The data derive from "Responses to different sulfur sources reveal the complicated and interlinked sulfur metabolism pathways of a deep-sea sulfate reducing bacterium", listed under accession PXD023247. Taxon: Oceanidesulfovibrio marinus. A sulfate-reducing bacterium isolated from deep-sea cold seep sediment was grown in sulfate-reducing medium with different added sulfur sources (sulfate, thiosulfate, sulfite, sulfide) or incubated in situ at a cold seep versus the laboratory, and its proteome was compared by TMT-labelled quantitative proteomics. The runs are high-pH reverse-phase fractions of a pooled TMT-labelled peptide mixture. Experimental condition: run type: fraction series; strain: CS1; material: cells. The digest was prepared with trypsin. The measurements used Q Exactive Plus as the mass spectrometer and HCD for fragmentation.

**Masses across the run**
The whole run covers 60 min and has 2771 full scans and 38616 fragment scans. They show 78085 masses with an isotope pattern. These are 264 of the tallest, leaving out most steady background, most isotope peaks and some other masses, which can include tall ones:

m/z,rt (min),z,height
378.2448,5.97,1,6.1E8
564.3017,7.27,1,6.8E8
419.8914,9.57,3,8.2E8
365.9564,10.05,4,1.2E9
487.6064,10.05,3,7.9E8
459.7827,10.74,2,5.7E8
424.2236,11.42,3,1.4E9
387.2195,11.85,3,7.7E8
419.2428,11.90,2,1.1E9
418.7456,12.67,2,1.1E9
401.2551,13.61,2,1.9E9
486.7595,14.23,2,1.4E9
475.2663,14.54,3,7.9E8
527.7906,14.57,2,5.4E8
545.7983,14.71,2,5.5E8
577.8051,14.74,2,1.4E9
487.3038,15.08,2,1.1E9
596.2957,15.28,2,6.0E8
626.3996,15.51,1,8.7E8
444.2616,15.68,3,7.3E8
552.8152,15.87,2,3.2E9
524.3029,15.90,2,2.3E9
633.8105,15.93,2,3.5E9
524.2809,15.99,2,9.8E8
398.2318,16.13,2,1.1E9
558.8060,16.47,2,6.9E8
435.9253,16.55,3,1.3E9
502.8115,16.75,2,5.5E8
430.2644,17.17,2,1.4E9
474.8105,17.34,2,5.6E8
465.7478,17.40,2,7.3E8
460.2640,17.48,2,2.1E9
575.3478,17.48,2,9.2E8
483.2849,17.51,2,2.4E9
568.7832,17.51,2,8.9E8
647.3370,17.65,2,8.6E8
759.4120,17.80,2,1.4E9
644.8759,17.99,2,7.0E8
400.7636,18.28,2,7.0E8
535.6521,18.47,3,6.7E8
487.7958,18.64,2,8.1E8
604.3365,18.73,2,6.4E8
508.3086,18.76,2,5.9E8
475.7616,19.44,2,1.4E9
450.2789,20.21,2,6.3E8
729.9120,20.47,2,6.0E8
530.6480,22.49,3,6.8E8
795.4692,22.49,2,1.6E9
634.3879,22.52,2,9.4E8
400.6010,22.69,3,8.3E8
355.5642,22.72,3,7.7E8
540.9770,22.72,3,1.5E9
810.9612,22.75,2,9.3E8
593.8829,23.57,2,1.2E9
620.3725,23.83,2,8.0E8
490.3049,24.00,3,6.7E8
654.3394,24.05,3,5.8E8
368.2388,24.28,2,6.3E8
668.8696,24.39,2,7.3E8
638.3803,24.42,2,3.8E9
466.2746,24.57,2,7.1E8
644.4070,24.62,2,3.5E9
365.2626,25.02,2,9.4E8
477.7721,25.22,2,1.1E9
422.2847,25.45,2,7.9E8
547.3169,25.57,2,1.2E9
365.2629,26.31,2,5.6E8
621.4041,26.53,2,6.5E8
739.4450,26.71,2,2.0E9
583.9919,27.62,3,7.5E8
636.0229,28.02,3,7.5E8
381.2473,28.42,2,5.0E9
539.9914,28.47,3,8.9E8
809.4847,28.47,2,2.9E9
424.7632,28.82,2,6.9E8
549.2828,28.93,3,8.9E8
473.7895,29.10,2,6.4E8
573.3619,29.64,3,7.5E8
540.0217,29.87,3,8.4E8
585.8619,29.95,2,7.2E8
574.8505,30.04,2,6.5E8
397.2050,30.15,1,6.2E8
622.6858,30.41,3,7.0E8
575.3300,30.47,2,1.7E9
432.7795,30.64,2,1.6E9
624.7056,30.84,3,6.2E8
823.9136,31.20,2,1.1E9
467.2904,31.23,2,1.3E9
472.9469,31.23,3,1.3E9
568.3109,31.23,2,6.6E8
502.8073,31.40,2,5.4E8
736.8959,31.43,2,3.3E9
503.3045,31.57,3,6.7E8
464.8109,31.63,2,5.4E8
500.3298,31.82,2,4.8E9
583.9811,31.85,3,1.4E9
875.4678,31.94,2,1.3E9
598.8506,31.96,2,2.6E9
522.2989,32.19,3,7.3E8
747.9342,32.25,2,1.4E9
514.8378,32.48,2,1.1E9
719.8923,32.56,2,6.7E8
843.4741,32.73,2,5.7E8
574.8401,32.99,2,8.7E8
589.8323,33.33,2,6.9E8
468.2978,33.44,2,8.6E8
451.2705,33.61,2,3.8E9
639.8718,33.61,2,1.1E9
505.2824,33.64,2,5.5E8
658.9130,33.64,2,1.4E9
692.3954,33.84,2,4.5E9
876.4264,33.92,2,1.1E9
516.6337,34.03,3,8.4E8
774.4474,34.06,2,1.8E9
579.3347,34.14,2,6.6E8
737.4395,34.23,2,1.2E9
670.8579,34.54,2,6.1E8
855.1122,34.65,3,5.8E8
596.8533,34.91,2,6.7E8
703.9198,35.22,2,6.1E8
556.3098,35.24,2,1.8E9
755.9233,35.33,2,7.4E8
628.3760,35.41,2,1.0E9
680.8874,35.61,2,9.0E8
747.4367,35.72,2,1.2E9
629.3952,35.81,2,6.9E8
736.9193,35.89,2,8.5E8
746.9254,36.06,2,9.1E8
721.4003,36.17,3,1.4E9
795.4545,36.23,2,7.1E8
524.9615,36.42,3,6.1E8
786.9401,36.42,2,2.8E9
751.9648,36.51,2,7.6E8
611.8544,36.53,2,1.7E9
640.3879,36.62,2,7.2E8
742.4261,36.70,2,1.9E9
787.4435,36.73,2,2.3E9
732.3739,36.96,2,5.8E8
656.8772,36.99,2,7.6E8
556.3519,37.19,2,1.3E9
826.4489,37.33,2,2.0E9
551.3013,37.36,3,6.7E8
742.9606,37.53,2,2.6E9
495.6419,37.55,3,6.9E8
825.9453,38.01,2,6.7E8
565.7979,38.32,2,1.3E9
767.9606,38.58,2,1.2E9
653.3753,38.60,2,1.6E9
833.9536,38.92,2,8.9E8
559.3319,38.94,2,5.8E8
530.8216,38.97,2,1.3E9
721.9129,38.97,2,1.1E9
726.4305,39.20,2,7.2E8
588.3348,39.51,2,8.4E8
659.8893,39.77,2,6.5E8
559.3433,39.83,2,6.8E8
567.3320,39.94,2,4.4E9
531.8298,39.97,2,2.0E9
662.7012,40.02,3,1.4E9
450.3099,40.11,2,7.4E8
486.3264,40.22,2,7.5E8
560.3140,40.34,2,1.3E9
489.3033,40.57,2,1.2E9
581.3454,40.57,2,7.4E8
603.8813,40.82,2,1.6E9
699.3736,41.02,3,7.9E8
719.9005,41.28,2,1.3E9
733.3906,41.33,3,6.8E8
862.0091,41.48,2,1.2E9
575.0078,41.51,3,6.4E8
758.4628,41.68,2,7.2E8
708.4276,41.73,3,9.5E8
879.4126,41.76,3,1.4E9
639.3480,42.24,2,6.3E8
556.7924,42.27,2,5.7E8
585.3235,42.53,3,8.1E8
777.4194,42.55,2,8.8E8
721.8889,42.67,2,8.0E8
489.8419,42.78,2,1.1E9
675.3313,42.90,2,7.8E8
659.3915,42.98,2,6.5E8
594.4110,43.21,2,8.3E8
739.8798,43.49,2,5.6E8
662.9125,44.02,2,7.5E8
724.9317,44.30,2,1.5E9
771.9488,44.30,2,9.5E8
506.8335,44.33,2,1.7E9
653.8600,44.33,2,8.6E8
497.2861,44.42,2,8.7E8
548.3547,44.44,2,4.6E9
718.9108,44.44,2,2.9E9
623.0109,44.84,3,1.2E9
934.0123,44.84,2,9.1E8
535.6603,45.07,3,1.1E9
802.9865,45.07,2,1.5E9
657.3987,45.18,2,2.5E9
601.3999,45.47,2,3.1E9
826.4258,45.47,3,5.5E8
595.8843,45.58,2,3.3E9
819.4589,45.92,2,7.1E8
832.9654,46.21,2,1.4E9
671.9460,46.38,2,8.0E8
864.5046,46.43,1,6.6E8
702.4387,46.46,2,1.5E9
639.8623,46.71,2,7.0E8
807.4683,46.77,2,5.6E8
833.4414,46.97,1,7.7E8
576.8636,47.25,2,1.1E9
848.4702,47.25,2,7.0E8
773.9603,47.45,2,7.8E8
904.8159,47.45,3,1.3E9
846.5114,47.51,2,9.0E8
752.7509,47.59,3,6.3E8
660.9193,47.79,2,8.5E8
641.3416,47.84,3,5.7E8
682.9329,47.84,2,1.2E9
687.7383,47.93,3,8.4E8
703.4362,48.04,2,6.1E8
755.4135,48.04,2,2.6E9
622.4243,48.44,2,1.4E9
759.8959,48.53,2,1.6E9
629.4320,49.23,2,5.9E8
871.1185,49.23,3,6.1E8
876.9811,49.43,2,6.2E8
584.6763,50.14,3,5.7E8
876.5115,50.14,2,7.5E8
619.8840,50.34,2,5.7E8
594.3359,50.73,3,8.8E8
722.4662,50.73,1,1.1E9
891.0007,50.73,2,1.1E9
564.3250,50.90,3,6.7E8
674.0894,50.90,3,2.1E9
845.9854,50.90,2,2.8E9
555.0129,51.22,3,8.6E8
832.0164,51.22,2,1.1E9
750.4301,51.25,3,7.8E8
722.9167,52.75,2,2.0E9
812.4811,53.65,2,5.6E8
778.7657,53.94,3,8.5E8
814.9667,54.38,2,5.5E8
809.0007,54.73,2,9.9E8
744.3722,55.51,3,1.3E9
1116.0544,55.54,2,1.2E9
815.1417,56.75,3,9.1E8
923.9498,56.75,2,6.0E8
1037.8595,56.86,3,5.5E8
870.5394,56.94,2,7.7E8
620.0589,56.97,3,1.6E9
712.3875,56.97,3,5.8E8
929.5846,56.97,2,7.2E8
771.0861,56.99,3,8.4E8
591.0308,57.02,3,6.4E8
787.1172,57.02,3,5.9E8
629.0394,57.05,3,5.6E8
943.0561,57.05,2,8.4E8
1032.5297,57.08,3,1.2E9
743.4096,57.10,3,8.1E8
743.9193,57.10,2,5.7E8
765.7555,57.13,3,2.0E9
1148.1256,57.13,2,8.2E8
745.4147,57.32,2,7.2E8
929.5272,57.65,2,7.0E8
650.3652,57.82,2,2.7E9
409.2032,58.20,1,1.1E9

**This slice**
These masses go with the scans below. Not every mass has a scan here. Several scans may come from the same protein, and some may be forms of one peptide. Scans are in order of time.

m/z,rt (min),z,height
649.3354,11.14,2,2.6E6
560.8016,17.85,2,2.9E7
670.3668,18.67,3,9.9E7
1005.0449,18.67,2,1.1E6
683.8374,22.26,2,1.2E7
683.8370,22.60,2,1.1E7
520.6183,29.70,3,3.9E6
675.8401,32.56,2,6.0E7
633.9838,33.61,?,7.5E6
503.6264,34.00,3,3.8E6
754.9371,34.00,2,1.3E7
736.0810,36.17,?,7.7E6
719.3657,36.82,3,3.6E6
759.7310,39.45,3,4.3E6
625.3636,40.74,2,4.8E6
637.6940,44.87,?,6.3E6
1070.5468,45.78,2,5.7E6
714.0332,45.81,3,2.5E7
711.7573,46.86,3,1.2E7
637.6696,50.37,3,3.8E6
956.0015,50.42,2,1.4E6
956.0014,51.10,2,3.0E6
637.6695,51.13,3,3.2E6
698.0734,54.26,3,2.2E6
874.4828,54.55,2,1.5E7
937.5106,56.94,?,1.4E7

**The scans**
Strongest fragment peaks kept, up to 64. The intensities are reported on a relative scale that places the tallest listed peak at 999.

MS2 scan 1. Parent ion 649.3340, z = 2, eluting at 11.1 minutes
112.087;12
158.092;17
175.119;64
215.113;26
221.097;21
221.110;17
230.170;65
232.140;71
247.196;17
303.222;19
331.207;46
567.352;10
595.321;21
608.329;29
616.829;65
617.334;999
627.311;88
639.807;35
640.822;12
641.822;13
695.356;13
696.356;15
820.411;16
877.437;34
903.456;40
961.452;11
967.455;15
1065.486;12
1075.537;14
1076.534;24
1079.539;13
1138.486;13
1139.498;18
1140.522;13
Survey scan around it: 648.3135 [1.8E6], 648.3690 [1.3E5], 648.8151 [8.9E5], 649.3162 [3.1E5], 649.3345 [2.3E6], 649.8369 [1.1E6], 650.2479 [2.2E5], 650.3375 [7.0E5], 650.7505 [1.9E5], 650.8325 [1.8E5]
Annotated peaks:
- 175.119: y1 +R
- 232.140: y2 +G
- 331.207: y3 +V
- 820.411: y8
- 967.455: b7
- 158.092: y1-NH3
- 215.113: y2-NH3
- 903.456: b7-CH4SO
- 303.222: a1
- 617.334: p-CH4SO++
- 640.822: p-NH3++
- 112.087: immonium R-NH3
- 230.170: intact tag
Peptide: (+229.16)-TM(+15.99)SATTEVGR (0.90)
From: PAS domain-containing protein (E8L03_18510, A0ABX6NJG5)

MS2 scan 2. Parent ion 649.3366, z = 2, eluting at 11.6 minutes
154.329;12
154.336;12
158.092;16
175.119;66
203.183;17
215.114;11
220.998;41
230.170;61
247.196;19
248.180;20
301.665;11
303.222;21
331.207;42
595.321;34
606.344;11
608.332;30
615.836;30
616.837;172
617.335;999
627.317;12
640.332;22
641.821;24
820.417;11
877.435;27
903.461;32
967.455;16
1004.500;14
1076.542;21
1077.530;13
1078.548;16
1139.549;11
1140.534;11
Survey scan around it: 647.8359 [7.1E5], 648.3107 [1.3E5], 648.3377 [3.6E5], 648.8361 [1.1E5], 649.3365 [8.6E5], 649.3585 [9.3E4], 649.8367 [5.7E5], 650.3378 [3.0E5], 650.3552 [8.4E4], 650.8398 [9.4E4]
The same precursor as scan 1. Shared peaks include that scan's b7, y1, y3 and y8.
Annotated peaks:
- 175.119: y1 +R
- 331.207: y3 +VG
- 820.417: y8
- 967.455: b7
- 158.092: y1-NH3
- 215.114: y2-NH3
- 903.461: b7-CH4SO
- 303.222: a1
- 617.335: p-CH4SO++
- 640.332: p-H2O++
- 230.170: intact tag
Peptide: (+229.16)-TM(+15.99)SATTEVGR (0.90)
From: PAS domain-containing protein (E8L03_18510, A0ABX6NJG5)

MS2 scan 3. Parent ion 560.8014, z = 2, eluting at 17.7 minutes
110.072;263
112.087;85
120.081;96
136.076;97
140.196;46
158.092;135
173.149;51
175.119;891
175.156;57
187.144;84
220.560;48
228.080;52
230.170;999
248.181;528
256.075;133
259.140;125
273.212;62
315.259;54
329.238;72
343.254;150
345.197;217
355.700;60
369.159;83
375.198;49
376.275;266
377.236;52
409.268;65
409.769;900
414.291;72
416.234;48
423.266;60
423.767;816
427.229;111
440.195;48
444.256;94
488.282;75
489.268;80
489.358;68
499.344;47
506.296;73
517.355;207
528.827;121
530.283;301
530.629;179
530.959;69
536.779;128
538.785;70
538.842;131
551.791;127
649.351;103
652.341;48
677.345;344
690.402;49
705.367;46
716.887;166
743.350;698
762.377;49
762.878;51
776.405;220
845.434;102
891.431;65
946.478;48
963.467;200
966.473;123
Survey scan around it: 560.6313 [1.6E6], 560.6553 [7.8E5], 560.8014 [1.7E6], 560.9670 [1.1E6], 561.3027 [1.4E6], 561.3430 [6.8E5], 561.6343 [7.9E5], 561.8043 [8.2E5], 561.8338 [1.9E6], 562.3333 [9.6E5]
Annotated peaks:
- 175.119: y1 +R
- 444.256: y4 +PAT
- 705.367: y6 +NF
- 776.405: y7 +A
- 345.197: b1 +(+229.16)-D
- 416.234: b2 +A
- 677.345: b4 +NF
- 845.434: b6 +PA
- 946.478: b7 +T
- 158.092: y1-NH3
- 259.140: y2-NH3
- 427.229: y4-NH3
- 649.351: a4
- 551.791: p-H2O++
- 112.087: immonium R-NH3
- 120.081: immonium F
- 230.170: intact tag
Peptide: (+229.16)-DANFPATR (0.99)
From: DUF2795 domain-containing protein (E8L03_10150, A0ABX6NGK8)

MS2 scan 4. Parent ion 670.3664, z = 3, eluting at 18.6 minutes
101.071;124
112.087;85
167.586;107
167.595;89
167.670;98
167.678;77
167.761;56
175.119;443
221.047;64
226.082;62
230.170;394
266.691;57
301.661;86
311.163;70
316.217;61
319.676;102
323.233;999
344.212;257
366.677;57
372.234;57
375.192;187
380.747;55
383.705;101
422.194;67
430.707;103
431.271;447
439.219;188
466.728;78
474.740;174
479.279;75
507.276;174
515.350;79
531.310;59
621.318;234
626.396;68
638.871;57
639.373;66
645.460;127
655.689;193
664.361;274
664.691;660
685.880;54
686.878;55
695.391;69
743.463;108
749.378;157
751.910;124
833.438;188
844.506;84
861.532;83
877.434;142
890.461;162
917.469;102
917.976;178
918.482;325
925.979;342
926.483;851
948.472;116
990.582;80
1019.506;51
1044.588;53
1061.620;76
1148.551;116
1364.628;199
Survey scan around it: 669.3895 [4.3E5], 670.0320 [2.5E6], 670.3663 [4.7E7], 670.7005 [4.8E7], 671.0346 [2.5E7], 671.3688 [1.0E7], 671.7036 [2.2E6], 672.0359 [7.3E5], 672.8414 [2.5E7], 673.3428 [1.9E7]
Annotated peaks:
- 175.119: y1 +R
- 266.691: y2++ +K(+229.16)
- 645.460: y3 +L
- 323.233: y3++
- 380.747: y4++ +D
- 861.532: y5 +T
- 431.271: y5++
- 990.582: y6 +E
- 1061.620: y7 +A
- 531.310: y7++
- 751.910: y11++
- 833.438: y12++ +Y
- 344.212: b1 +(+229.16)-N
- 507.276: b2 +Y
- 621.318: b3 +N
- 749.378: b4 +Q
- 877.434: b5 +Q
- 948.472: b6 +A
- 1019.506: b7 +A
- 1148.551: b8 +E
- 1364.628: b10 +TD
- 515.350: y2-NH3
- 743.463: y4-NH3
- 372.234: y4-NH3++
- 844.506: y5-NH3
- 1044.588: y7-NH3
- 685.880: y10-H2O++
- 316.217: a1
- 479.279: a2
- 664.361: p-H2O+++
- 664.691: p-NH3+++
- 101.071: immonium Q
- 112.087: immonium R-NH3
- 230.170: intact tag
Peptide: (+229.16)-NYNQQAAETDLK(+229.16)R (0.99)
From: Hydantoinase/oxoprolinase family protein (DQK91_07340, A0A6P1ZMB1)

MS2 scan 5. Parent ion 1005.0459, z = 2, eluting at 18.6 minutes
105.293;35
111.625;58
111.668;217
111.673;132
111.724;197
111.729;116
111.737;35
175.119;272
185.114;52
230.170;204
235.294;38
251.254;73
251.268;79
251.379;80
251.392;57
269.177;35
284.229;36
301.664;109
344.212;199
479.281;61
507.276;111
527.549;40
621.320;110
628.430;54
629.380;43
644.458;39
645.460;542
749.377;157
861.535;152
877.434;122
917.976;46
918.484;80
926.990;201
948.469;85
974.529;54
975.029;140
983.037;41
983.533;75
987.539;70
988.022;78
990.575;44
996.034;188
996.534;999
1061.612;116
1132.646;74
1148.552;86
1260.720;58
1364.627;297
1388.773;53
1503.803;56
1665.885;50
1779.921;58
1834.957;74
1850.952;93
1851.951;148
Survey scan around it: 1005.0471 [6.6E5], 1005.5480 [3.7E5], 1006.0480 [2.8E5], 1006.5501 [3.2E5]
The same neutral mass as scan 4, in a different charge state and at about the same time. Recurring here: scan 4's b6, b8, b10, y1, y3, y5, y6 and y7.
Annotated peaks:
- 175.119: y1 +R
- 645.460: y3 +LK(+229.16)
- 861.535: y5 +TD
- 990.575: y6 +E
- 1061.612: y7 +A
- 1132.646: y8 +A
- 1260.720: y9 +Q
- 1388.773: y10 +Q
- 1665.885: y12 +YN
- 344.212: b1 +(+229.16)-N
- 507.276: b2 +Y
- 621.320: b3 +N
- 749.377: b4 +Q
- 877.434: b5 +Q
- 948.469: b6 +A
- 1148.552: b8 +AE
- 1364.627: b10 +TD
- 1834.957: b12 +LK(+229.16)
- 628.430: y3-NH3
- 479.281: a2
- 996.034: p-H2O++
- 996.534: p-NH3++
- 230.170: intact tag
Peptide: (+229.16)-NYNQQAAETDLK(+229.16)R (0.99)
From: Hydantoinase/oxoprolinase family protein (DQK91_07340, A0A6P1ZMB1)

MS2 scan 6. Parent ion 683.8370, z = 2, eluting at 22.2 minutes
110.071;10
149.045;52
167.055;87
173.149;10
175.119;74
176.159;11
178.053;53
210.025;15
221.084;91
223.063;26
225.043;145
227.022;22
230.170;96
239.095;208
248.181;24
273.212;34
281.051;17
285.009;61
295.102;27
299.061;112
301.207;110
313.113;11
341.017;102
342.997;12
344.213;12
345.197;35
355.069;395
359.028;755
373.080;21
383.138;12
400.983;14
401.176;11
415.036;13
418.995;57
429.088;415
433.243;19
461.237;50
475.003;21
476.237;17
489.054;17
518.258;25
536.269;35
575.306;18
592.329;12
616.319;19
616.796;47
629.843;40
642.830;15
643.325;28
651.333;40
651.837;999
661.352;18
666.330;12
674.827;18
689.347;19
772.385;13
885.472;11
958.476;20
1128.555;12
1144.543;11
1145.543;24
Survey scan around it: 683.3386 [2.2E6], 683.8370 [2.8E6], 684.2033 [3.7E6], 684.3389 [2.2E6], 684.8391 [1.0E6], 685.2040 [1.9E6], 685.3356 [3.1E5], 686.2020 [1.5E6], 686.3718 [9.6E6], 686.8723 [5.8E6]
Annotated peaks:
- 175.119: y1 +R
- 345.197: b1 +(+229.16)-D
- 476.237: b2 +M
- 575.306: b3 +V
- 689.347: b4 +N
- 401.176: y3-NH3
- 958.476: y8-CH4SO
- 772.385: b5-CH4SO
- 885.472: b6-CH4SO
- 1128.555: b8-CH4SO
- 661.352: a4
- 651.837: p-CH4SO++
- 674.827: p-H2O++
- 230.170: intact tag
Peptide: (+229.16)-DMVNM(+15.99)LNER (0.55)
From: Hydantoinase/oxoprolinase family protein (DQK91_07340, A0A6P1ZMB1), if the peptide is right

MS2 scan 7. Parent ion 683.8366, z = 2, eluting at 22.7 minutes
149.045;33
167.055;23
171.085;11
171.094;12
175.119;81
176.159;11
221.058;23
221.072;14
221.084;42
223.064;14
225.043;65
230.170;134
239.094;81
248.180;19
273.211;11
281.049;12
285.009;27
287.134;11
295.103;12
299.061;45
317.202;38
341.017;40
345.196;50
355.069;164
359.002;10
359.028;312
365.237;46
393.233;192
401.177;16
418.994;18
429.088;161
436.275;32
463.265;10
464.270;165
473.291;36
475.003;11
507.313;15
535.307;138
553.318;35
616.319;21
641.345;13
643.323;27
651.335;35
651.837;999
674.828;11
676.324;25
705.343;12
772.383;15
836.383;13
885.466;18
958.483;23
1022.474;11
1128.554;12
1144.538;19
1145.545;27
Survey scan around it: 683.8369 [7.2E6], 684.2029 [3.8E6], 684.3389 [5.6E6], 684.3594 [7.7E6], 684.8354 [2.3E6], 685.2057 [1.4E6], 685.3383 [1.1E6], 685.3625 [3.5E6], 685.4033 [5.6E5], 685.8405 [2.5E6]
Annotated peaks:
- 175.119: y1 +R
- 1022.474: y8
- 345.196: b1 +(+229.16)-D
- 705.343: b4 +M(+15.99)VN
- 836.383: b5 +M
- 287.134: y2-NH3
- 401.177: y3-NH3
- 958.483: y8-CH4SO
- 641.345: b4-CH4SO
- 772.383: b5-CH4SO
- 885.466: b6-CH4SO
- 1128.554: b8-CH4SO
- 317.202: a1
- 651.837: p-CH4SO++
- 674.828: p-H2O++
- 230.170: intact tag
Peptide: (+229.16)-DM(+15.99)VNMLNER (0.65)
From: Hydantoinase/oxoprolinase family protein (DQK91_07340, A0A6P1ZMB1), if the peptide is right

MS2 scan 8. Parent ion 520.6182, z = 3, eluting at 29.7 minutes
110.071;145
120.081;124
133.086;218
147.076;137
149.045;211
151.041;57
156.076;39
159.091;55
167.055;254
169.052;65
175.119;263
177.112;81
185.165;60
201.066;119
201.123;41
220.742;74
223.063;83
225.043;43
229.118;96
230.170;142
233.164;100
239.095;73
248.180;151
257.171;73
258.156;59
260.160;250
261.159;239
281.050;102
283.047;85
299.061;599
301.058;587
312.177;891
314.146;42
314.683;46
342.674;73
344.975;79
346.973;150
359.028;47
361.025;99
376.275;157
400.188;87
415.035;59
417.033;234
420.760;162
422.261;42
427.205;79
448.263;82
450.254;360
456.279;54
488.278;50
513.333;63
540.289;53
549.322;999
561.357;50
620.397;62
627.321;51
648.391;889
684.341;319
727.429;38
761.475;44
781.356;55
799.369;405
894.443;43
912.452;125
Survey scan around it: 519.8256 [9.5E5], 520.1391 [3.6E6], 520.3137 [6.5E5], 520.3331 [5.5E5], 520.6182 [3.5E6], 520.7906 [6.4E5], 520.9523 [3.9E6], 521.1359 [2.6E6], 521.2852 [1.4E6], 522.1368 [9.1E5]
Annotated peaks:
- 175.119: y1 +R
- 312.177: y2 +H
- 427.205: y3 +D
- 540.289: y4 +L
- 627.321: y5 +S
- 684.341: y6 +G
- 342.674: y6++
- 799.369: y7 +D
- 400.188: y7++
- 912.452: y8 +I
- 450.254: b2 +(+229.16)-GY
- 549.322: b3 +V
- 648.391: b4 +V
- 761.475: b5 +I
- 781.356: y7-H2O
- 894.443: y8-H2O
- 422.261: a2
- 620.397: a4
- 201.123: int. SL
- 229.118: int. ID
- 110.071: immonium H
- 230.170: intact tag
Peptide: (+229.16)-GYVVIDGSLDHR (0.99)
From: Hydantoinase/oxoprolinase family protein (DQK91_07340, A0A6P1ZMB1)

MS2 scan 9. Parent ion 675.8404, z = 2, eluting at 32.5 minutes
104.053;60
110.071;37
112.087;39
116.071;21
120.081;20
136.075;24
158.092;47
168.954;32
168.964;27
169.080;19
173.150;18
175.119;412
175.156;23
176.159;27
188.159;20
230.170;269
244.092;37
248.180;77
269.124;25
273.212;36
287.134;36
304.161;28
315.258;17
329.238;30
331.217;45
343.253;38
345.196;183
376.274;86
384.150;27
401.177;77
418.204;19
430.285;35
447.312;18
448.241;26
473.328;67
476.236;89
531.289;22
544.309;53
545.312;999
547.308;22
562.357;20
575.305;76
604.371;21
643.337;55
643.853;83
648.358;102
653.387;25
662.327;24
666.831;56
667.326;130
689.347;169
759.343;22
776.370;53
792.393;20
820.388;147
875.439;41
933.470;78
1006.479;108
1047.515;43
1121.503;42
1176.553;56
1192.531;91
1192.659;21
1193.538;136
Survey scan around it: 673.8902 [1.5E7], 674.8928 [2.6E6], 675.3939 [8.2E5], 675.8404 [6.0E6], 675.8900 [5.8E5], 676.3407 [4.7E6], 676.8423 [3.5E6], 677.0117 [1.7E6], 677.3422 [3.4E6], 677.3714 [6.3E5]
Annotated peaks:
- 175.119: y1 +R
- 304.161: y2 +E
- 418.204: y3 +N
- 531.289: y4 +L
- 662.327: y5 +M
- 776.370: y6 +N
- 875.439: y7 +V
- 1006.479: y8 +M
- 345.196: b1 +(+229.16)-D
- 476.236: b2 +M
- 575.305: b3 +V
- 689.347: b4 +N
- 820.388: b5 +M
- 933.470: b6 +L
- 1047.515: b7 +N
- 1176.553: b8 +E
- 158.092: y1-NH3
- 287.134: y2-NH3
- 401.177: y3-NH3
- 759.343: y6-NH3
- 448.241: a2
- 547.308: a3
- 792.393: a5
- 666.831: p-H2O++
- 667.326: p-NH3++
- 244.092: int. NE
- 104.053: immonium M
- 112.087: immonium R-NH3
- 230.170: intact tag
Peptide: (+229.16)-DMVNMLNER (0.99)
From: Hydantoinase/oxoprolinase family protein (DQK91_07340, A0A6P1ZMB1)

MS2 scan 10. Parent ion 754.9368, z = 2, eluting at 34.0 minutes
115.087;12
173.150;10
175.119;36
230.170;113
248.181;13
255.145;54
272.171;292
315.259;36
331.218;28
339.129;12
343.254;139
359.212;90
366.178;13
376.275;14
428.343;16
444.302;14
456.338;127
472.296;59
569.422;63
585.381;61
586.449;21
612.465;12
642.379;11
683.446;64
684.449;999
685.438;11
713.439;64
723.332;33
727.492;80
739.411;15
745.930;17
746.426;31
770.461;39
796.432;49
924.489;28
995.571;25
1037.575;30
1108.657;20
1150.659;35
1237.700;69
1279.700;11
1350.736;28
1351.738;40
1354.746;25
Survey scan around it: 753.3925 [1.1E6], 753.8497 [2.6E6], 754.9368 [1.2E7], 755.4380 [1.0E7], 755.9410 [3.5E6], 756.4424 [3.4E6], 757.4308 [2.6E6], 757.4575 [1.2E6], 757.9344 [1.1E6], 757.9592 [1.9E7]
Annotated peaks:
- 175.119: y1 +R
- 272.171: y2 +P
- 739.411: y6
- 796.432: y7 +G
- 924.489: y8 +Q
- 1037.575: y9 +L
- 1150.659: y10 +L
- 359.212: b1 +(+229.16)-E
- 472.296: b2 +L
- 585.381: b3 +L
- 713.439: b4 +Q
- 770.461: b5 +G
- 995.571: b7 +PQ
- 1108.657: b8 +I
- 1237.700: b9 +E
- 255.145: y2-NH3
- 331.218: a1
- 444.302: a2
- 745.930: p-H2O++
- 746.426: p-NH3++
- 230.170: intact tag
Peptide: (+229.16)-ELLQGPQIEPR (0.99)
From: Hydantoinase/oxoprolinase family protein (DQK91_07340, A0A6P1ZMB1)

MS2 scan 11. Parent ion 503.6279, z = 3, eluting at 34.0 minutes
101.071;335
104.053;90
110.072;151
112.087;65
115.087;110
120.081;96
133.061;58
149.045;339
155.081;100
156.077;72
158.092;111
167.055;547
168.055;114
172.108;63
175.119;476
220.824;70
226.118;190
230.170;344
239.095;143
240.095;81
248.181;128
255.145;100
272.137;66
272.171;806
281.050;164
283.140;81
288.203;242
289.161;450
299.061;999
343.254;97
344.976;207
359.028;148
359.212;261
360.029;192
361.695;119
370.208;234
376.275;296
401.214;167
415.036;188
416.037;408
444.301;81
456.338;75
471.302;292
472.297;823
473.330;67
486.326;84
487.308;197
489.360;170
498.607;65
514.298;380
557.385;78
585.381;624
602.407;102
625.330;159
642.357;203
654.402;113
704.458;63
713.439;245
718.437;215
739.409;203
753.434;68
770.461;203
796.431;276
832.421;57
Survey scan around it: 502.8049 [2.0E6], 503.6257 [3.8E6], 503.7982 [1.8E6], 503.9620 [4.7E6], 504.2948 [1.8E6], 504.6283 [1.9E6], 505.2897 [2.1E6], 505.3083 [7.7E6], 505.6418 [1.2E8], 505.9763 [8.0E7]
Same neutral mass as scan 10, at another charge and at about the same time. The peaks in common include scan 10's b2, b3, b4, b5, y1, y2, y6 and y7.
Annotated peaks:
- 175.119: y1 +R
- 272.171: y2 +P
- 401.214: y3 +E
- 514.298: y4 +I
- 642.357: y5 +Q
- 739.409: y6 +P
- 370.208: y6++
- 796.431: y7 +G
- 359.212: b1 +(+229.16)-E
- 472.297: b2 +L
- 585.381: b3 +L
- 713.439: b4 +Q
- 770.461: b5 +G
- 158.092: y1-NH3
- 255.145: y2-NH3
- 625.330: y5-NH3
- 361.695: y6-NH3++
- 753.434: b5-NH3
- 444.301: a2
- 557.385: a3
- 155.081: int. GP
- 226.118: int. PQ
- 283.140: int. QGP
- 101.071: immonium Q
- 112.087: immonium R-NH3
- 230.170: intact tag
Peptide: (+229.16)-ELLQGPQIEPR (0.99)
From: Hydantoinase/oxoprolinase family protein (DQK91_07340, A0A6P1ZMB1)

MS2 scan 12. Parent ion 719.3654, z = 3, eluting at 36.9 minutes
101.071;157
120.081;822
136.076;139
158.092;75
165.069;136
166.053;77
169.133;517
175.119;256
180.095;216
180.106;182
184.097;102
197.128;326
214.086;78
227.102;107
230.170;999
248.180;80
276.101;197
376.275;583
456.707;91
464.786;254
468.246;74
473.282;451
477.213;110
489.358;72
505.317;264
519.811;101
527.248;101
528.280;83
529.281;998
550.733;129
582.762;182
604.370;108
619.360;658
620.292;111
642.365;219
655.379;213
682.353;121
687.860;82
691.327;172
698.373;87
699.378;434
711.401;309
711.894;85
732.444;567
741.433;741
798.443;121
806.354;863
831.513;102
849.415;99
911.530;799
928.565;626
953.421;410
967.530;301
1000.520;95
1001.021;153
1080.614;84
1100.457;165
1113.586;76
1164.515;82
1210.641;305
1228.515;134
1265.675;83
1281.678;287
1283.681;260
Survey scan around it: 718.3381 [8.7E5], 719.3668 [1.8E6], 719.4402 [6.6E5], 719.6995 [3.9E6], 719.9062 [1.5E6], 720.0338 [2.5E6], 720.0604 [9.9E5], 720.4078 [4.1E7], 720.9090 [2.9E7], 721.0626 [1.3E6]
Annotated peaks:
- 376.275: y1 +K(+229.16)
- 505.317: y2 +E
- 619.360: y3 +N
- 732.444: y4 +L
- 831.513: y5 +V
- 928.565: y6 +P
- 464.786: y6++
- 620.292: b4
- 691.327: b5 +A
- 806.354: b6 +D
- 953.421: b7 +F
- 1100.457: b8 +M(+15.99)
- 1228.515: b9 +Q
- 911.530: y6-NH3
- 519.811: y7-H2O++
- 1164.515: b9-CH4SO
- 276.101: int. MSG
- 101.071: immonium Q
- 120.081: immonium F
- 230.170: intact tag
Peptide: (+229.16)-DMSGADFM(+15.99)QPVLNEK(+229.16) (0.99)
From: PAS domain-containing protein (E8L03_18510, A0ABX6NJG5)

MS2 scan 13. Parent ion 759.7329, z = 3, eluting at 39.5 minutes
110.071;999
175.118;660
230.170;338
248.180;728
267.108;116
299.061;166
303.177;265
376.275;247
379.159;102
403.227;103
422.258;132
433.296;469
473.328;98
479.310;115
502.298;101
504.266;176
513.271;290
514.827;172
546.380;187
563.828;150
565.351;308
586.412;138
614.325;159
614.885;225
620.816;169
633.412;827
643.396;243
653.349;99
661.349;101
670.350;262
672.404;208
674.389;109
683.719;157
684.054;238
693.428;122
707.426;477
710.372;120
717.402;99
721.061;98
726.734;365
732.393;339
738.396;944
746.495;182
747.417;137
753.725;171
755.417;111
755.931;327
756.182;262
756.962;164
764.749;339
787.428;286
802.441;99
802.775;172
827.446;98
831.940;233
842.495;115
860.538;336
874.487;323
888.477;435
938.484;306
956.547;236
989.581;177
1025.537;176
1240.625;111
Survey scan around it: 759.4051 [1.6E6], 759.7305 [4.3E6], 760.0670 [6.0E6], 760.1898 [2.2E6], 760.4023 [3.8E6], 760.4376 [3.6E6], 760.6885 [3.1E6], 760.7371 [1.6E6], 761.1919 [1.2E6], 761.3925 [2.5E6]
Annotated peaks:
- 175.118: y1 +R
- 403.227: y3 +LD
- 502.298: y4 +V
- 672.404: y6 +AV
- 787.428: y7 +D
- 888.477: y8 +T
- 1025.537: y9 +H
- 513.271: y9++
- 1240.625: y12 +GGT
- 620.816: y12++
- 670.350: y13++ +V
- 653.349: b3 +(+229.16)-M(+15.99)YL
- 710.372: b4 +G
- 938.484: b6 +ID
- 504.266: y9-H2O++
- 661.349: y13-H2O++
- 874.487: b6-CH4SO
- 738.396: p-CH4SO+++
- 753.725: p-H2O+++
- 110.071: immonium H
- 230.170: intact tag
Peptide: (+229.16)-M(+15.99)YLGIDVGGTHTDAVVLDR (0.99)
From: Hydantoinase/oxoprolinase family protein (DQK91_07340, A0A6P1ZMB1)

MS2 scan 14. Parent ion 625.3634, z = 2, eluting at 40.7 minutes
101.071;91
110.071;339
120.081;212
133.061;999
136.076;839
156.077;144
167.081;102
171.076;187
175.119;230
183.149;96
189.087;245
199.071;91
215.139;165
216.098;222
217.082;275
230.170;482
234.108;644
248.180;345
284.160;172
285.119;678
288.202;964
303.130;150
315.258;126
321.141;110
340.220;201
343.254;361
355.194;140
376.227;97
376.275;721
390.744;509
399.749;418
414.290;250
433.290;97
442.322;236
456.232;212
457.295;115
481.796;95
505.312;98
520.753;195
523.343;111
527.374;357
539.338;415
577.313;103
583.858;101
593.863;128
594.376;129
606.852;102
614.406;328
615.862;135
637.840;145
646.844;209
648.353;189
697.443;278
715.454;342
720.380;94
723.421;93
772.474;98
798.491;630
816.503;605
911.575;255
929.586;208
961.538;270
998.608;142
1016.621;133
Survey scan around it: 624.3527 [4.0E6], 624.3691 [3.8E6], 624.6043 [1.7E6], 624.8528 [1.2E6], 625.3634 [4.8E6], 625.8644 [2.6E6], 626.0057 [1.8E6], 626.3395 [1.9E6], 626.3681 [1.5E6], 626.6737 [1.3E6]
Annotated peaks:
- 133.061: y1 +N
- 234.108: y2 +T
- 321.141: y3 +S
- 343.254: b1 +(+229.16)-I
- 414.290: b2 +A
- 527.374: b3 +L
- 614.406: b4 +S
- 715.454: b5 +T
- 816.503: b6 +T
- 929.586: b7 +L
- 1016.621: b8 +S
- 216.098: y2-H2O
- 217.082: y2-NH3
- 303.130: y3-H2O
- 697.443: b5-H2O
- 798.491: b6-H2O
- 911.575: b7-H2O
- 998.608: b8-H2O
- 315.258: a1
- 230.170: intact tag
Peptide: (+229.16)-IALSTTLSTN (0.99)
From: Hydantoinase/oxoprolinase family protein (DQK91_07340, A0A6P1ZMB1)

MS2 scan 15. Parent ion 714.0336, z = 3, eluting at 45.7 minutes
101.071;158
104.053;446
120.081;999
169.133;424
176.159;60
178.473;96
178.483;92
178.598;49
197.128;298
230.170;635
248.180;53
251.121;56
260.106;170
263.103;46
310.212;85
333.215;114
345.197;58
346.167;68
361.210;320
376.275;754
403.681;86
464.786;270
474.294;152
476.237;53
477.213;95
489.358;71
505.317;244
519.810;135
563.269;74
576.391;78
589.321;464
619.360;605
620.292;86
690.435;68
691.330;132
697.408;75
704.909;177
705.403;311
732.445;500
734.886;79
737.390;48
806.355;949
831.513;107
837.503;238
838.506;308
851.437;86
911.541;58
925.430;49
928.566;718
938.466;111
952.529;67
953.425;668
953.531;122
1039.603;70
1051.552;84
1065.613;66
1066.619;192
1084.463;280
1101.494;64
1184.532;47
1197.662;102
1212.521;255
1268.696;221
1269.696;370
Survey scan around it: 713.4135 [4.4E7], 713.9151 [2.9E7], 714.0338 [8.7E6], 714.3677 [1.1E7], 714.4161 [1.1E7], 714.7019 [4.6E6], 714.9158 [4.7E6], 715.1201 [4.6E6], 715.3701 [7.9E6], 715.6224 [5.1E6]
Compared with scan 12, the neutral mass is about 16.00 Da lighter. The peaks in common include that scan's b7, y1, y2, y3, y4, y5, y6 and y6++. Shifted by that mass: that scan's b8 to 1084.463, b9 to 1212.521.
Annotated peaks:
- 376.275: y1 +K(+229.16)
- 505.317: y2 +E
- 619.360: y3 +N
- 732.445: y4 +L
- 831.513: y5 +V
- 928.566: y6 +P
- 464.786: y6++
- 345.197: b1 +(+229.16)-D
- 476.237: b2 +M
- 563.269: b3 +S
- 620.292: b4 +G
- 691.330: b5 +A
- 806.355: b6 +D
- 953.425: b7 +F
- 1084.463: b8 +M
- 1212.521: b9 +Q
- 911.541: y6-NH3
- 1039.603: y7-NH3
- 519.810: y7-H2O++
- 925.430: a7
- 1184.532: a9
- 169.133: int. PV-CO
- 197.128: int. PV
- 260.106: int. MQ
- 263.103: int. DF
- 310.212: int. PVL
- 101.071: immonium Q
- 104.053: immonium M
- 120.081: immonium F
- 230.170: intact tag
Peptide: (+229.16)-DMSGADFMQPVLNEK(+229.16) (0.99)
From: PAS domain-containing protein (E8L03_18510, A0ABX6NJG5)
Probably mixed in: (+229.16)-MLDFNSIK(+229.16), charge 2, m/z 713.41; its peaks: b2 474.294, y2 489.358, y3 576.391, b3 589.321, y4 690.435, y5 837.503, y6 952.529, y7 1065.613

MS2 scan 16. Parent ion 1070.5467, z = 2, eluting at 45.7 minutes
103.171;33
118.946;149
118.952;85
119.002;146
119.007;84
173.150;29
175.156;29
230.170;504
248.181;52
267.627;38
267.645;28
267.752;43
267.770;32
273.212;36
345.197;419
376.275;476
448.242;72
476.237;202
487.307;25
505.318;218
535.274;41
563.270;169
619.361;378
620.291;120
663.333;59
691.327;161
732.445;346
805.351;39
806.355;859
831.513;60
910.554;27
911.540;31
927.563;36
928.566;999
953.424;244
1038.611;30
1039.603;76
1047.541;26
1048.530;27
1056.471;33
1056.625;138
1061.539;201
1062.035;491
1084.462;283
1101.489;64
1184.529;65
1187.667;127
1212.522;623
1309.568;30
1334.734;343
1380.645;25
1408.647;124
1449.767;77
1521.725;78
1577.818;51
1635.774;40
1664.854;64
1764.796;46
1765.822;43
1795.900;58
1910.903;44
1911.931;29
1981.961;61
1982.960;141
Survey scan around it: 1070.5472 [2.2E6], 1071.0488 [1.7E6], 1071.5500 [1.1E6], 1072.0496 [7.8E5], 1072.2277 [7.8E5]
The same neutral mass as scan 15, at another charge and at about the same time. Shared peaks include that scan's b8, b9, y1, y2, y3, y4, y5 and y6.
Annotated peaks:
- 376.275: y1 +K(+229.16)
- 505.318: y2 +E
- 619.361: y3 +N
- 732.445: y4 +L
- 831.513: y5 +V
- 928.566: y6 +P
- 1056.625: y7 +Q
- 1187.667: y8 +M
- 1334.734: y9 +F
- 1449.767: y10 +D
- 1577.818: y12 +GA
- 1664.854: y13 +S
- 1795.900: y14 +M
- 345.197: b1 +(+229.16)-D
- 476.237: b2 +M
- 563.270: b3 +S
- 620.291: b4 +G
- 691.327: b5 +A
- 806.355: b6 +D
- 953.424: b7 +F
- 1084.462: b8 +M
- 1212.522: b9 +Q
- 1309.568: b10 +P
- 1408.647: b11 +V
- 1521.725: b12 +L
- 1635.774: b13 +N
- 487.307: y2-H2O
- 910.554: y6-H2O
- 911.540: y6-NH3
- 1038.611: y7-H2O
- 1039.603: y7-NH3
- 448.242: a2
- 535.274: a3
- 663.333: a5
- 1056.471: a8
- 1184.529: a9
- 1380.645: a11
- 1061.539: p-H2O++
- 1062.035: p-NH3++
- 230.170: intact tag
Peptide: (+229.16)-DMSGADFMQPVLNEK(+229.16) (0.99)
From: PAS domain-containing protein (E8L03_18510, A0ABX6NJG5)

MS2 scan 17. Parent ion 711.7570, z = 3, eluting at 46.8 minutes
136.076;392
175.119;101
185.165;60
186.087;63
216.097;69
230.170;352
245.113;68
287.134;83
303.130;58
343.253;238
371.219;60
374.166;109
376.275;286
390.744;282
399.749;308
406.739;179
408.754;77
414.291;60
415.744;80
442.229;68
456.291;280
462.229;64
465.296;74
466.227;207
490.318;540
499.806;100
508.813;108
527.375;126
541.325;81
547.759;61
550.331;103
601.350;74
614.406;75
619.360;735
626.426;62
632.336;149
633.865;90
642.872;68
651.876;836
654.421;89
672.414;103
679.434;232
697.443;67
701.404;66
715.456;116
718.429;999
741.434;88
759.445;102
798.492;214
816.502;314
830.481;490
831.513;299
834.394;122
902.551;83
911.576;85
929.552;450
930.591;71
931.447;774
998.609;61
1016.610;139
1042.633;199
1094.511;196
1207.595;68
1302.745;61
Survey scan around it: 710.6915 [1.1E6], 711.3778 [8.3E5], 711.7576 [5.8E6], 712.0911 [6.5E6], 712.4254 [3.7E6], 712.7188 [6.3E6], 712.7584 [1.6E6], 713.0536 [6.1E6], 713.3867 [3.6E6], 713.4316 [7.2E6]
Against scan 14, the neutral mass is about 883.54 Da heavier. Shared peaks include scan 14's b1, b2, b3, b4, b5, b6 and b8.
Annotated peaks:
- 376.275: y1 +K(+229.16)
- 490.318: y2 +N
- 619.360: y3 +E
- 718.429: y4 +V
- 831.513: y5 +I
- 902.551: y6 +A
- 343.253: b1 +(+229.16)-I
- 414.291: b2 +A
- 527.375: b3 +L
- 614.406: b4 +S
- 715.456: b5 +T
- 816.502: b6 +T
- 1016.610: b8 +LS
- 1302.745: b11 +TNA
- 601.350: y3-H2O
- 701.404: y4-NH3
- 697.443: b5-H2O
- 798.492: b6-H2O
- 911.576: b7-H2O
- 998.609: b8-H2O
- 287.134: int. TNA
- 303.130: int. STN
- 374.166: int. STNA
- 230.170: intact tag
Peptide: (+229.16)-IALSTTLSTNAIVENK(+229.16) (0.99)
From: Hydantoinase/oxoprolinase family protein (DQK91_07340, A0A6P1ZMB1)
Probably mixed in: (+229.16)-TILDSAVLYPSDAVSAER, charge 3, m/z 712.72; its peaks: y1 175.119, y4 462.229, y6 632.336, b4 672.414, b5 759.445, b6 830.481, y8 834.394, b7 929.552, y9 931.447, b8 1042.633, y10 1094.511, y11 1207.595

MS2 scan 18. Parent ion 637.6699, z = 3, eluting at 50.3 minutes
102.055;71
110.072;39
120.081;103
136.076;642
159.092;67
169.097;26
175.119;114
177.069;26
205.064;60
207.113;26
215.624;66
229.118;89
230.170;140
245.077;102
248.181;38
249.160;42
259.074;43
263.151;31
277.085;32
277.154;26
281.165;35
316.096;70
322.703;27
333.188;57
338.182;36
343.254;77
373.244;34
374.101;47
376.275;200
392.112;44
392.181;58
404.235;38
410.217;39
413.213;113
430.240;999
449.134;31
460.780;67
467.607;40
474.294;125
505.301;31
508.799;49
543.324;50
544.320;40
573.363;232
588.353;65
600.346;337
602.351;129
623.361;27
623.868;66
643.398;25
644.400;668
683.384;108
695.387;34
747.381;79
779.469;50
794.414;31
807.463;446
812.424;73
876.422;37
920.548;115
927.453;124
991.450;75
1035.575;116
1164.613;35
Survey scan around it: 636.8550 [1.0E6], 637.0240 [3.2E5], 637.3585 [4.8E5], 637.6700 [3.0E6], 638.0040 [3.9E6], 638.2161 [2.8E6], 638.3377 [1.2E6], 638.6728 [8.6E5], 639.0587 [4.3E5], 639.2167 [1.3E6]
Annotated peaks:
- 175.119: y1 +R
- 333.188: y3 +GT
- 430.240: y4 +P
- 215.624: y4++
- 543.324: y5 +L
- 600.346: y6 +G
- 747.381: y7 +M(+15.99)
- 876.422: y8 +E
- 991.450: y9 +D
- 343.254: b1 +(+229.16)-L
- 474.294: b2 +M
- 573.363: b3 +V
- 644.400: b4 +A
- 807.463: b5 +Y
- 920.548: b6 +L
- 1035.575: b7 +D
- 1164.613: b8 +E
- 413.213: y4-NH3
- 207.113: y4-NH3++
- 683.384: y7-CH4SO
- 812.424: y8-CH4SO
- 927.453: y9-CH4SO
- 779.469: a5
- 177.069: int. M(+15.99)G-CO
- 205.064: int. M(+15.99)G
- 229.118: int. LD
- 245.077: int. DE
- 249.160: int. YL-CO
- 259.074: int. EM(+15.99)-H2O
- 277.085: int. EM(+15.99)
- 277.154: int. YL
- 374.101: int. DEM(+15.99)-H2O
- 392.112: int. DEM(+15.99)
- 392.181: int. YLD
- 449.134: int. DEM(+15.99)G
- 102.055: immonium E
- 136.076: immonium Y
- 230.170: intact tag
Peptide: (+229.16)-LMVAYLDEM(+15.99)GLPGTR (0.99)
From: Hydantoinase/oxoprolinase family protein (DQK91_07340, A0A6P1ZMB1)

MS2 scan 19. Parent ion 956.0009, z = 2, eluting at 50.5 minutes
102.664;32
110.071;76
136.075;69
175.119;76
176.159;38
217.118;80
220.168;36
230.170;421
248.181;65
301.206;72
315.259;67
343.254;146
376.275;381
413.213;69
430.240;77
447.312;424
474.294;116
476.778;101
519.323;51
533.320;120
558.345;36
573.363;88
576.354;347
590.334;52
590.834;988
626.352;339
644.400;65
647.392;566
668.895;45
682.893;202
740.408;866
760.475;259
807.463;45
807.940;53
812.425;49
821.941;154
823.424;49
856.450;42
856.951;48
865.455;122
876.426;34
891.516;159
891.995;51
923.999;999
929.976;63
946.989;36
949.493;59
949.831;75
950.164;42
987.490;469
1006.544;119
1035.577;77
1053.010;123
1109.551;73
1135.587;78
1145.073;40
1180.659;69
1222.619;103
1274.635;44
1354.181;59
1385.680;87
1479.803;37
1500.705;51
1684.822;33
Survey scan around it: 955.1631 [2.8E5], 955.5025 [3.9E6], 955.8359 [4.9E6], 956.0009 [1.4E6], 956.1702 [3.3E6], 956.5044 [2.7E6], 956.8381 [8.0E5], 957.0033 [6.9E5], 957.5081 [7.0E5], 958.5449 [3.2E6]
The same neutral mass as scan 18, at another charge and at about the same time. The peaks in common include that scan's b2, b3, b4, b5, b7, y1, y4 and y8.
Annotated peaks:
- 175.119: y1 +R
- 430.240: y4 +PGT
- 876.426: y8
- 343.254: b1 +(+229.16)-L
- 474.294: b2 +M
- 573.363: b3 +V
- 644.400: b4 +A
- 807.463: b5 +Y
- 1035.577: b7 +LD
- 413.213: y4-NH3
- 812.425: y8-CH4SO
- 1274.635: y12-CH4SO
- 315.259: a1
- 923.999: p-CH4SO++
- 946.989: p-H2O++
- 136.075: immonium Y
- 230.170: intact tag
Peptide: (+229.16)-LMVAYLDEM(+15.99)GLPGTR (0.90)
From: Hydantoinase/oxoprolinase family protein (DQK91_07340, A0A6P1ZMB1)

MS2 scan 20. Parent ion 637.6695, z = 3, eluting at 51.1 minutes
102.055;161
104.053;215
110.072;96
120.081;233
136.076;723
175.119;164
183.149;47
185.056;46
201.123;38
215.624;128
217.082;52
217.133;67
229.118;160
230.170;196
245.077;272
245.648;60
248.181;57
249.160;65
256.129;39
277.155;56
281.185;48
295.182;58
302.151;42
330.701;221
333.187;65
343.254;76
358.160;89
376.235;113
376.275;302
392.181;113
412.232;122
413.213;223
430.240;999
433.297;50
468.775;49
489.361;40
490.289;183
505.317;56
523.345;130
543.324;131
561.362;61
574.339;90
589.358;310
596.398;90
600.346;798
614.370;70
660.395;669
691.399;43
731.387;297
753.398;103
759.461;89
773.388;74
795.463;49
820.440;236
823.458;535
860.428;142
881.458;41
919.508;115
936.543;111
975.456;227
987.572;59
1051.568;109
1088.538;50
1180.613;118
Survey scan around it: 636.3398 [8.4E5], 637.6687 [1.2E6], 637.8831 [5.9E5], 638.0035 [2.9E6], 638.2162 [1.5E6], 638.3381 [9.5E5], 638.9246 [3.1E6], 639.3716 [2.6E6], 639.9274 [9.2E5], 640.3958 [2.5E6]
Same neutral mass as scan 19, in a different charge state. A modification may sit on another residue here, which would move the fragments between the two sites. The peaks in common include that scan's b1, y1 and y4.
Annotated peaks:
- 175.119: y1 +R
- 333.187: y3 +GT
- 430.240: y4 +P
- 215.624: y4++
- 543.324: y5 +L
- 600.346: y6 +G
- 731.387: y7 +M
- 860.428: y8 +E
- 975.456: y9 +D
- 1088.538: y10 +L
- 343.254: b1 +(+229.16)-L
- 490.289: b2 +M(+15.99)
- 589.358: b3 +V
- 660.395: b4 +A
- 823.458: b5 +Y
- 936.543: b6 +L
- 1051.568: b7 +D
- 1180.613: b8 +E
- 412.232: y4-H2O
- 413.213: y4-NH3
- 596.398: b4-CH4SO
- 759.461: b5-CH4SO
- 987.572: b7-CH4SO
- 561.362: a3
- 795.463: a5
- 201.123: int. LD-CO
- 217.082: int. DE-CO
- 229.118: int. LD
- 245.077: int. DE
- 249.160: int. YL-CO
- 256.129: int. PGT
- 277.155: int. YL
- 302.151: int. MGL
- 358.160: int. LDE
- 392.181: int. YLD
- 102.055: immonium E
- 104.053: immonium M
- 136.076: immonium Y
- 230.170: intact tag
Peptide: (+229.16)-LM(+15.99)VAYLDEMGLPGTR (0.99)
From: Hydantoinase/oxoprolinase family protein (DQK91_07340, A0A6P1ZMB1)

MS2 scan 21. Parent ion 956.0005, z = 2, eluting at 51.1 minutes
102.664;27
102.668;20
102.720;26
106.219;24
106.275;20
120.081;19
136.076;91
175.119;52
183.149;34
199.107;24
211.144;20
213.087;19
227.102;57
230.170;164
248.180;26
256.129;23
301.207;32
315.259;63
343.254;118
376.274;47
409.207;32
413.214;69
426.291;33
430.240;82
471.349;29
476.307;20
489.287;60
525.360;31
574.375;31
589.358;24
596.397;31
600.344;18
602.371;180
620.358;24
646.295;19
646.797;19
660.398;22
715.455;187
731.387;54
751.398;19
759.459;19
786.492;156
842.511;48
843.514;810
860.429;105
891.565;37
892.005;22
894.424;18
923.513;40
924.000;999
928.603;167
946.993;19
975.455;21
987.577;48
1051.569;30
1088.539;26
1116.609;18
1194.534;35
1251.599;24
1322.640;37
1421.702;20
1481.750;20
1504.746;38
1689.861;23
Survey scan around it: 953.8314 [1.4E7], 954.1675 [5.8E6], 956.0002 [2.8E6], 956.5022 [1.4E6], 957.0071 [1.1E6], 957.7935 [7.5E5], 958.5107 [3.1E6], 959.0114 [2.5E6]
Same neutral mass as scan 20, at another charge and at about the same time. Recurring here: that scan's b7, y1, y4, y6, y7, y8, y9 and y10.
Annotated peaks:
- 175.119: y1 +R
- 430.240: y4 +PGT
- 600.344: y6 +GL
- 731.387: y7 +M
- 860.429: y8 +E
- 975.455: y9 +D
- 1088.539: y10 +L
- 1251.599: y11 +Y
- 1322.640: y12 +A
- 1421.702: y13 +V
- 343.254: b1 +(+229.16)-L
- 589.358: b3 +M(+15.99)V
- 660.398: b4 +A
- 1051.569: b7 +YLD
- 1481.750: b11
- 413.214: y4-NH3
- 1504.746: y14-CH4SO
- 426.291: b2-CH4SO
- 525.360: b3-CH4SO
- 596.397: b4-CH4SO
- 759.459: b5-CH4SO
- 987.577: b7-CH4SO
- 1116.609: b8-CH4SO
- 315.259: a1
- 924.000: p-CH4SO++
- 946.993: p-H2O++
- 136.076: immonium Y
- 230.170: intact tag
Peptide: (+229.16)-LM(+15.99)VAYLDEMGLPGTR (0.99)
From: Hydantoinase/oxoprolinase family protein (DQK91_07340, A0A6P1ZMB1)

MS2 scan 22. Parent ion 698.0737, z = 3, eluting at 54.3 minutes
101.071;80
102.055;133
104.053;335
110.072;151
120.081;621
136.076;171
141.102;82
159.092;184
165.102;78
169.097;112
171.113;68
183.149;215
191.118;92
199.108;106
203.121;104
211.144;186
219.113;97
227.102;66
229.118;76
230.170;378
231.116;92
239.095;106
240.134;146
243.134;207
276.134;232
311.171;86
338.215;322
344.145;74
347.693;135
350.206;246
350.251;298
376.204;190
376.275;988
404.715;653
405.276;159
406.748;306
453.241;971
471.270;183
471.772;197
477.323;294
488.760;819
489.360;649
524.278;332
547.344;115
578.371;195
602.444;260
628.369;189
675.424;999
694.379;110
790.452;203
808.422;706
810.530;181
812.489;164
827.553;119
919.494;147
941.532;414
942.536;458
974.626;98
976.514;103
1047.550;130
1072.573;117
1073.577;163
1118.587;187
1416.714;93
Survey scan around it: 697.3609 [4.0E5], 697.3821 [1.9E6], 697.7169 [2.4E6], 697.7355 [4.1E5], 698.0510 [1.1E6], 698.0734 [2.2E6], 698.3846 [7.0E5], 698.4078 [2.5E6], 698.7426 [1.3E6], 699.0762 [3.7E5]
Annotated peaks:
- 376.275: y1 +K(+229.16)
- 489.360: y2 +L
- 602.444: y3 +L
- 350.251: y4++ +P
- 827.553: y5 +Q
- 974.626: y6 +F
- 547.344: b3 +(+229.16)-AFV
- 694.379: b4 +M(+15.99)
- 808.422: b6 +GG
- 976.514: b8 +PA
- 1047.550: b9 +A
- 1118.587: b10 +A
- 810.530: y5-NH3
- 240.134: int. PAA
- 311.171: int. PAAA
- 101.071: immonium Q
- 104.053: immonium M
- 120.081: immonium F
- 230.170: intact tag
Peptide: (+229.16)-AFVM(+15.99)GGPAAAFQPLLK(+229.16) (0.99)
From: Hydantoinase/oxoprolinase family protein (DQK91_07340, A0A6P1ZMB1)
Probably mixed in: (+229.16)-GPMLALEMVEDPTTK(+229.16), charge 3, m/z 697.38; its peaks: y2 477.323, y3 578.371, b4 628.369, y4 675.424, y5 790.452, b6 812.489, y6 919.494, b7 941.532, b8 1072.573

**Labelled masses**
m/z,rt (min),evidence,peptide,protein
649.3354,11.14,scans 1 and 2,(+229.16)-TM(+15.99)SATTEVGR,PAS domain-containing protein (A0ABX6NJG5)
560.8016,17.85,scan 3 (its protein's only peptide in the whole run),(+229.16)-DANFPATR,DUF2795 domain-containing protein (A0ABX6NGK8) (rests on one peptide)
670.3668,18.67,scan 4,(+229.16)-NYNQQAAETDLK(+229.16)R,Hydantoinase/oxoprolinase family protein (A0A6P1ZMB1)
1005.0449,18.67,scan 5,(+229.16)-NYNQQAAETDLK(+229.16)R,Hydantoinase/oxoprolinase family protein (A0A6P1ZMB1)
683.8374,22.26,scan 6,(+229.16)-DMVNM(+15.99)LNER (uncertain),"Hydantoinase/oxoprolinase family protein (A0A6P1ZMB1), if the peptide is right"
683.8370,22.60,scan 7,(+229.16)-DM(+15.99)VNMLNER (uncertain),"Hydantoinase/oxoprolinase family protein (A0A6P1ZMB1), if the peptide is right"
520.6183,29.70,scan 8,(+229.16)-GYVVIDGSLDHR,Hydantoinase/oxoprolinase family protein (A0A6P1ZMB1)
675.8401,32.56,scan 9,(+229.16)-DMVNMLNER,Hydantoinase/oxoprolinase family protein (A0A6P1ZMB1)
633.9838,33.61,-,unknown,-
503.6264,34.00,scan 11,(+229.16)-ELLQGPQIEPR,Hydantoinase/oxoprolinase family protein (A0A6P1ZMB1)
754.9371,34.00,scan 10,(+229.16)-ELLQGPQIEPR,Hydantoinase/oxoprolinase family protein (A0A6P1ZMB1)
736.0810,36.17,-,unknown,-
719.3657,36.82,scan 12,(+229.16)-DMSGADFM(+15.99)QPVLNEK(+229.16),PAS domain-containing protein (A0ABX6NJG5)
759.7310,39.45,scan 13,(+229.16)-M(+15.99)YLGIDVGGTHTDAVVLDR,Hydantoinase/oxoprolinase family protein (A0A6P1ZMB1)
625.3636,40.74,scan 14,(+229.16)-IALSTTLSTN,Hydantoinase/oxoprolinase family protein (A0A6P1ZMB1)
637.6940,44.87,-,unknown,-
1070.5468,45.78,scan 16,(+229.16)-DMSGADFMQPVLNEK(+229.16),PAS domain-containing protein (A0ABX6NJG5)
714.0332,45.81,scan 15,(+229.16)-DMSGADFMQPVLNEK(+229.16),PAS domain-containing protein (A0ABX6NJG5)
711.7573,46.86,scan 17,(+229.16)-IALSTTLSTNAIVENK(+229.16),Hydantoinase/oxoprolinase family protein (A0A6P1ZMB1)
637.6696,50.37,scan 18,(+229.16)-LMVAYLDEM(+15.99)GLPGTR,Hydantoinase/oxoprolinase family protein (A0A6P1ZMB1)
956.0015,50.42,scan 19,(+229.16)-LMVAYLDEM(+15.99)GLPGTR,Hydantoinase/oxoprolinase family protein (A0A6P1ZMB1)
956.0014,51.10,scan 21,(+229.16)-LM(+15.99)VAYLDEMGLPGTR,Hydantoinase/oxoprolinase family protein (A0A6P1ZMB1)
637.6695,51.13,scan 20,(+229.16)-LM(+15.99)VAYLDEMGLPGTR,Hydantoinase/oxoprolinase family protein (A0A6P1ZMB1)
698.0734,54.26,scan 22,(+229.16)-AFVM(+15.99)GGPAAAFQPLLK(+229.16),Hydantoinase/oxoprolinase family protein (A0A6P1ZMB1)
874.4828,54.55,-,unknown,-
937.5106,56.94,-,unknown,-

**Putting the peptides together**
- Scans 1, 2, 12, 15 and 16: 2 peptides of PAS domain-containing protein (E8L03_18510, A0ABX6NJG5). These scans cover residues 225-239 and 648-657 of its 770 residues.
- Scans 4, 5, 8, 9, 10, 11, 13, 14, 17, 18, 19, 20, 21 and 22: 9 peptides of Hydantoinase/oxoprolinase family protein (DQK91_07340, A0A6P1ZMB1). These scans cover residues 1-19, 58-73, 97-108, 390-398, 405-415, 417-432 and 487-514 of its 553 residues. Scans 6 and 7 may belong here too.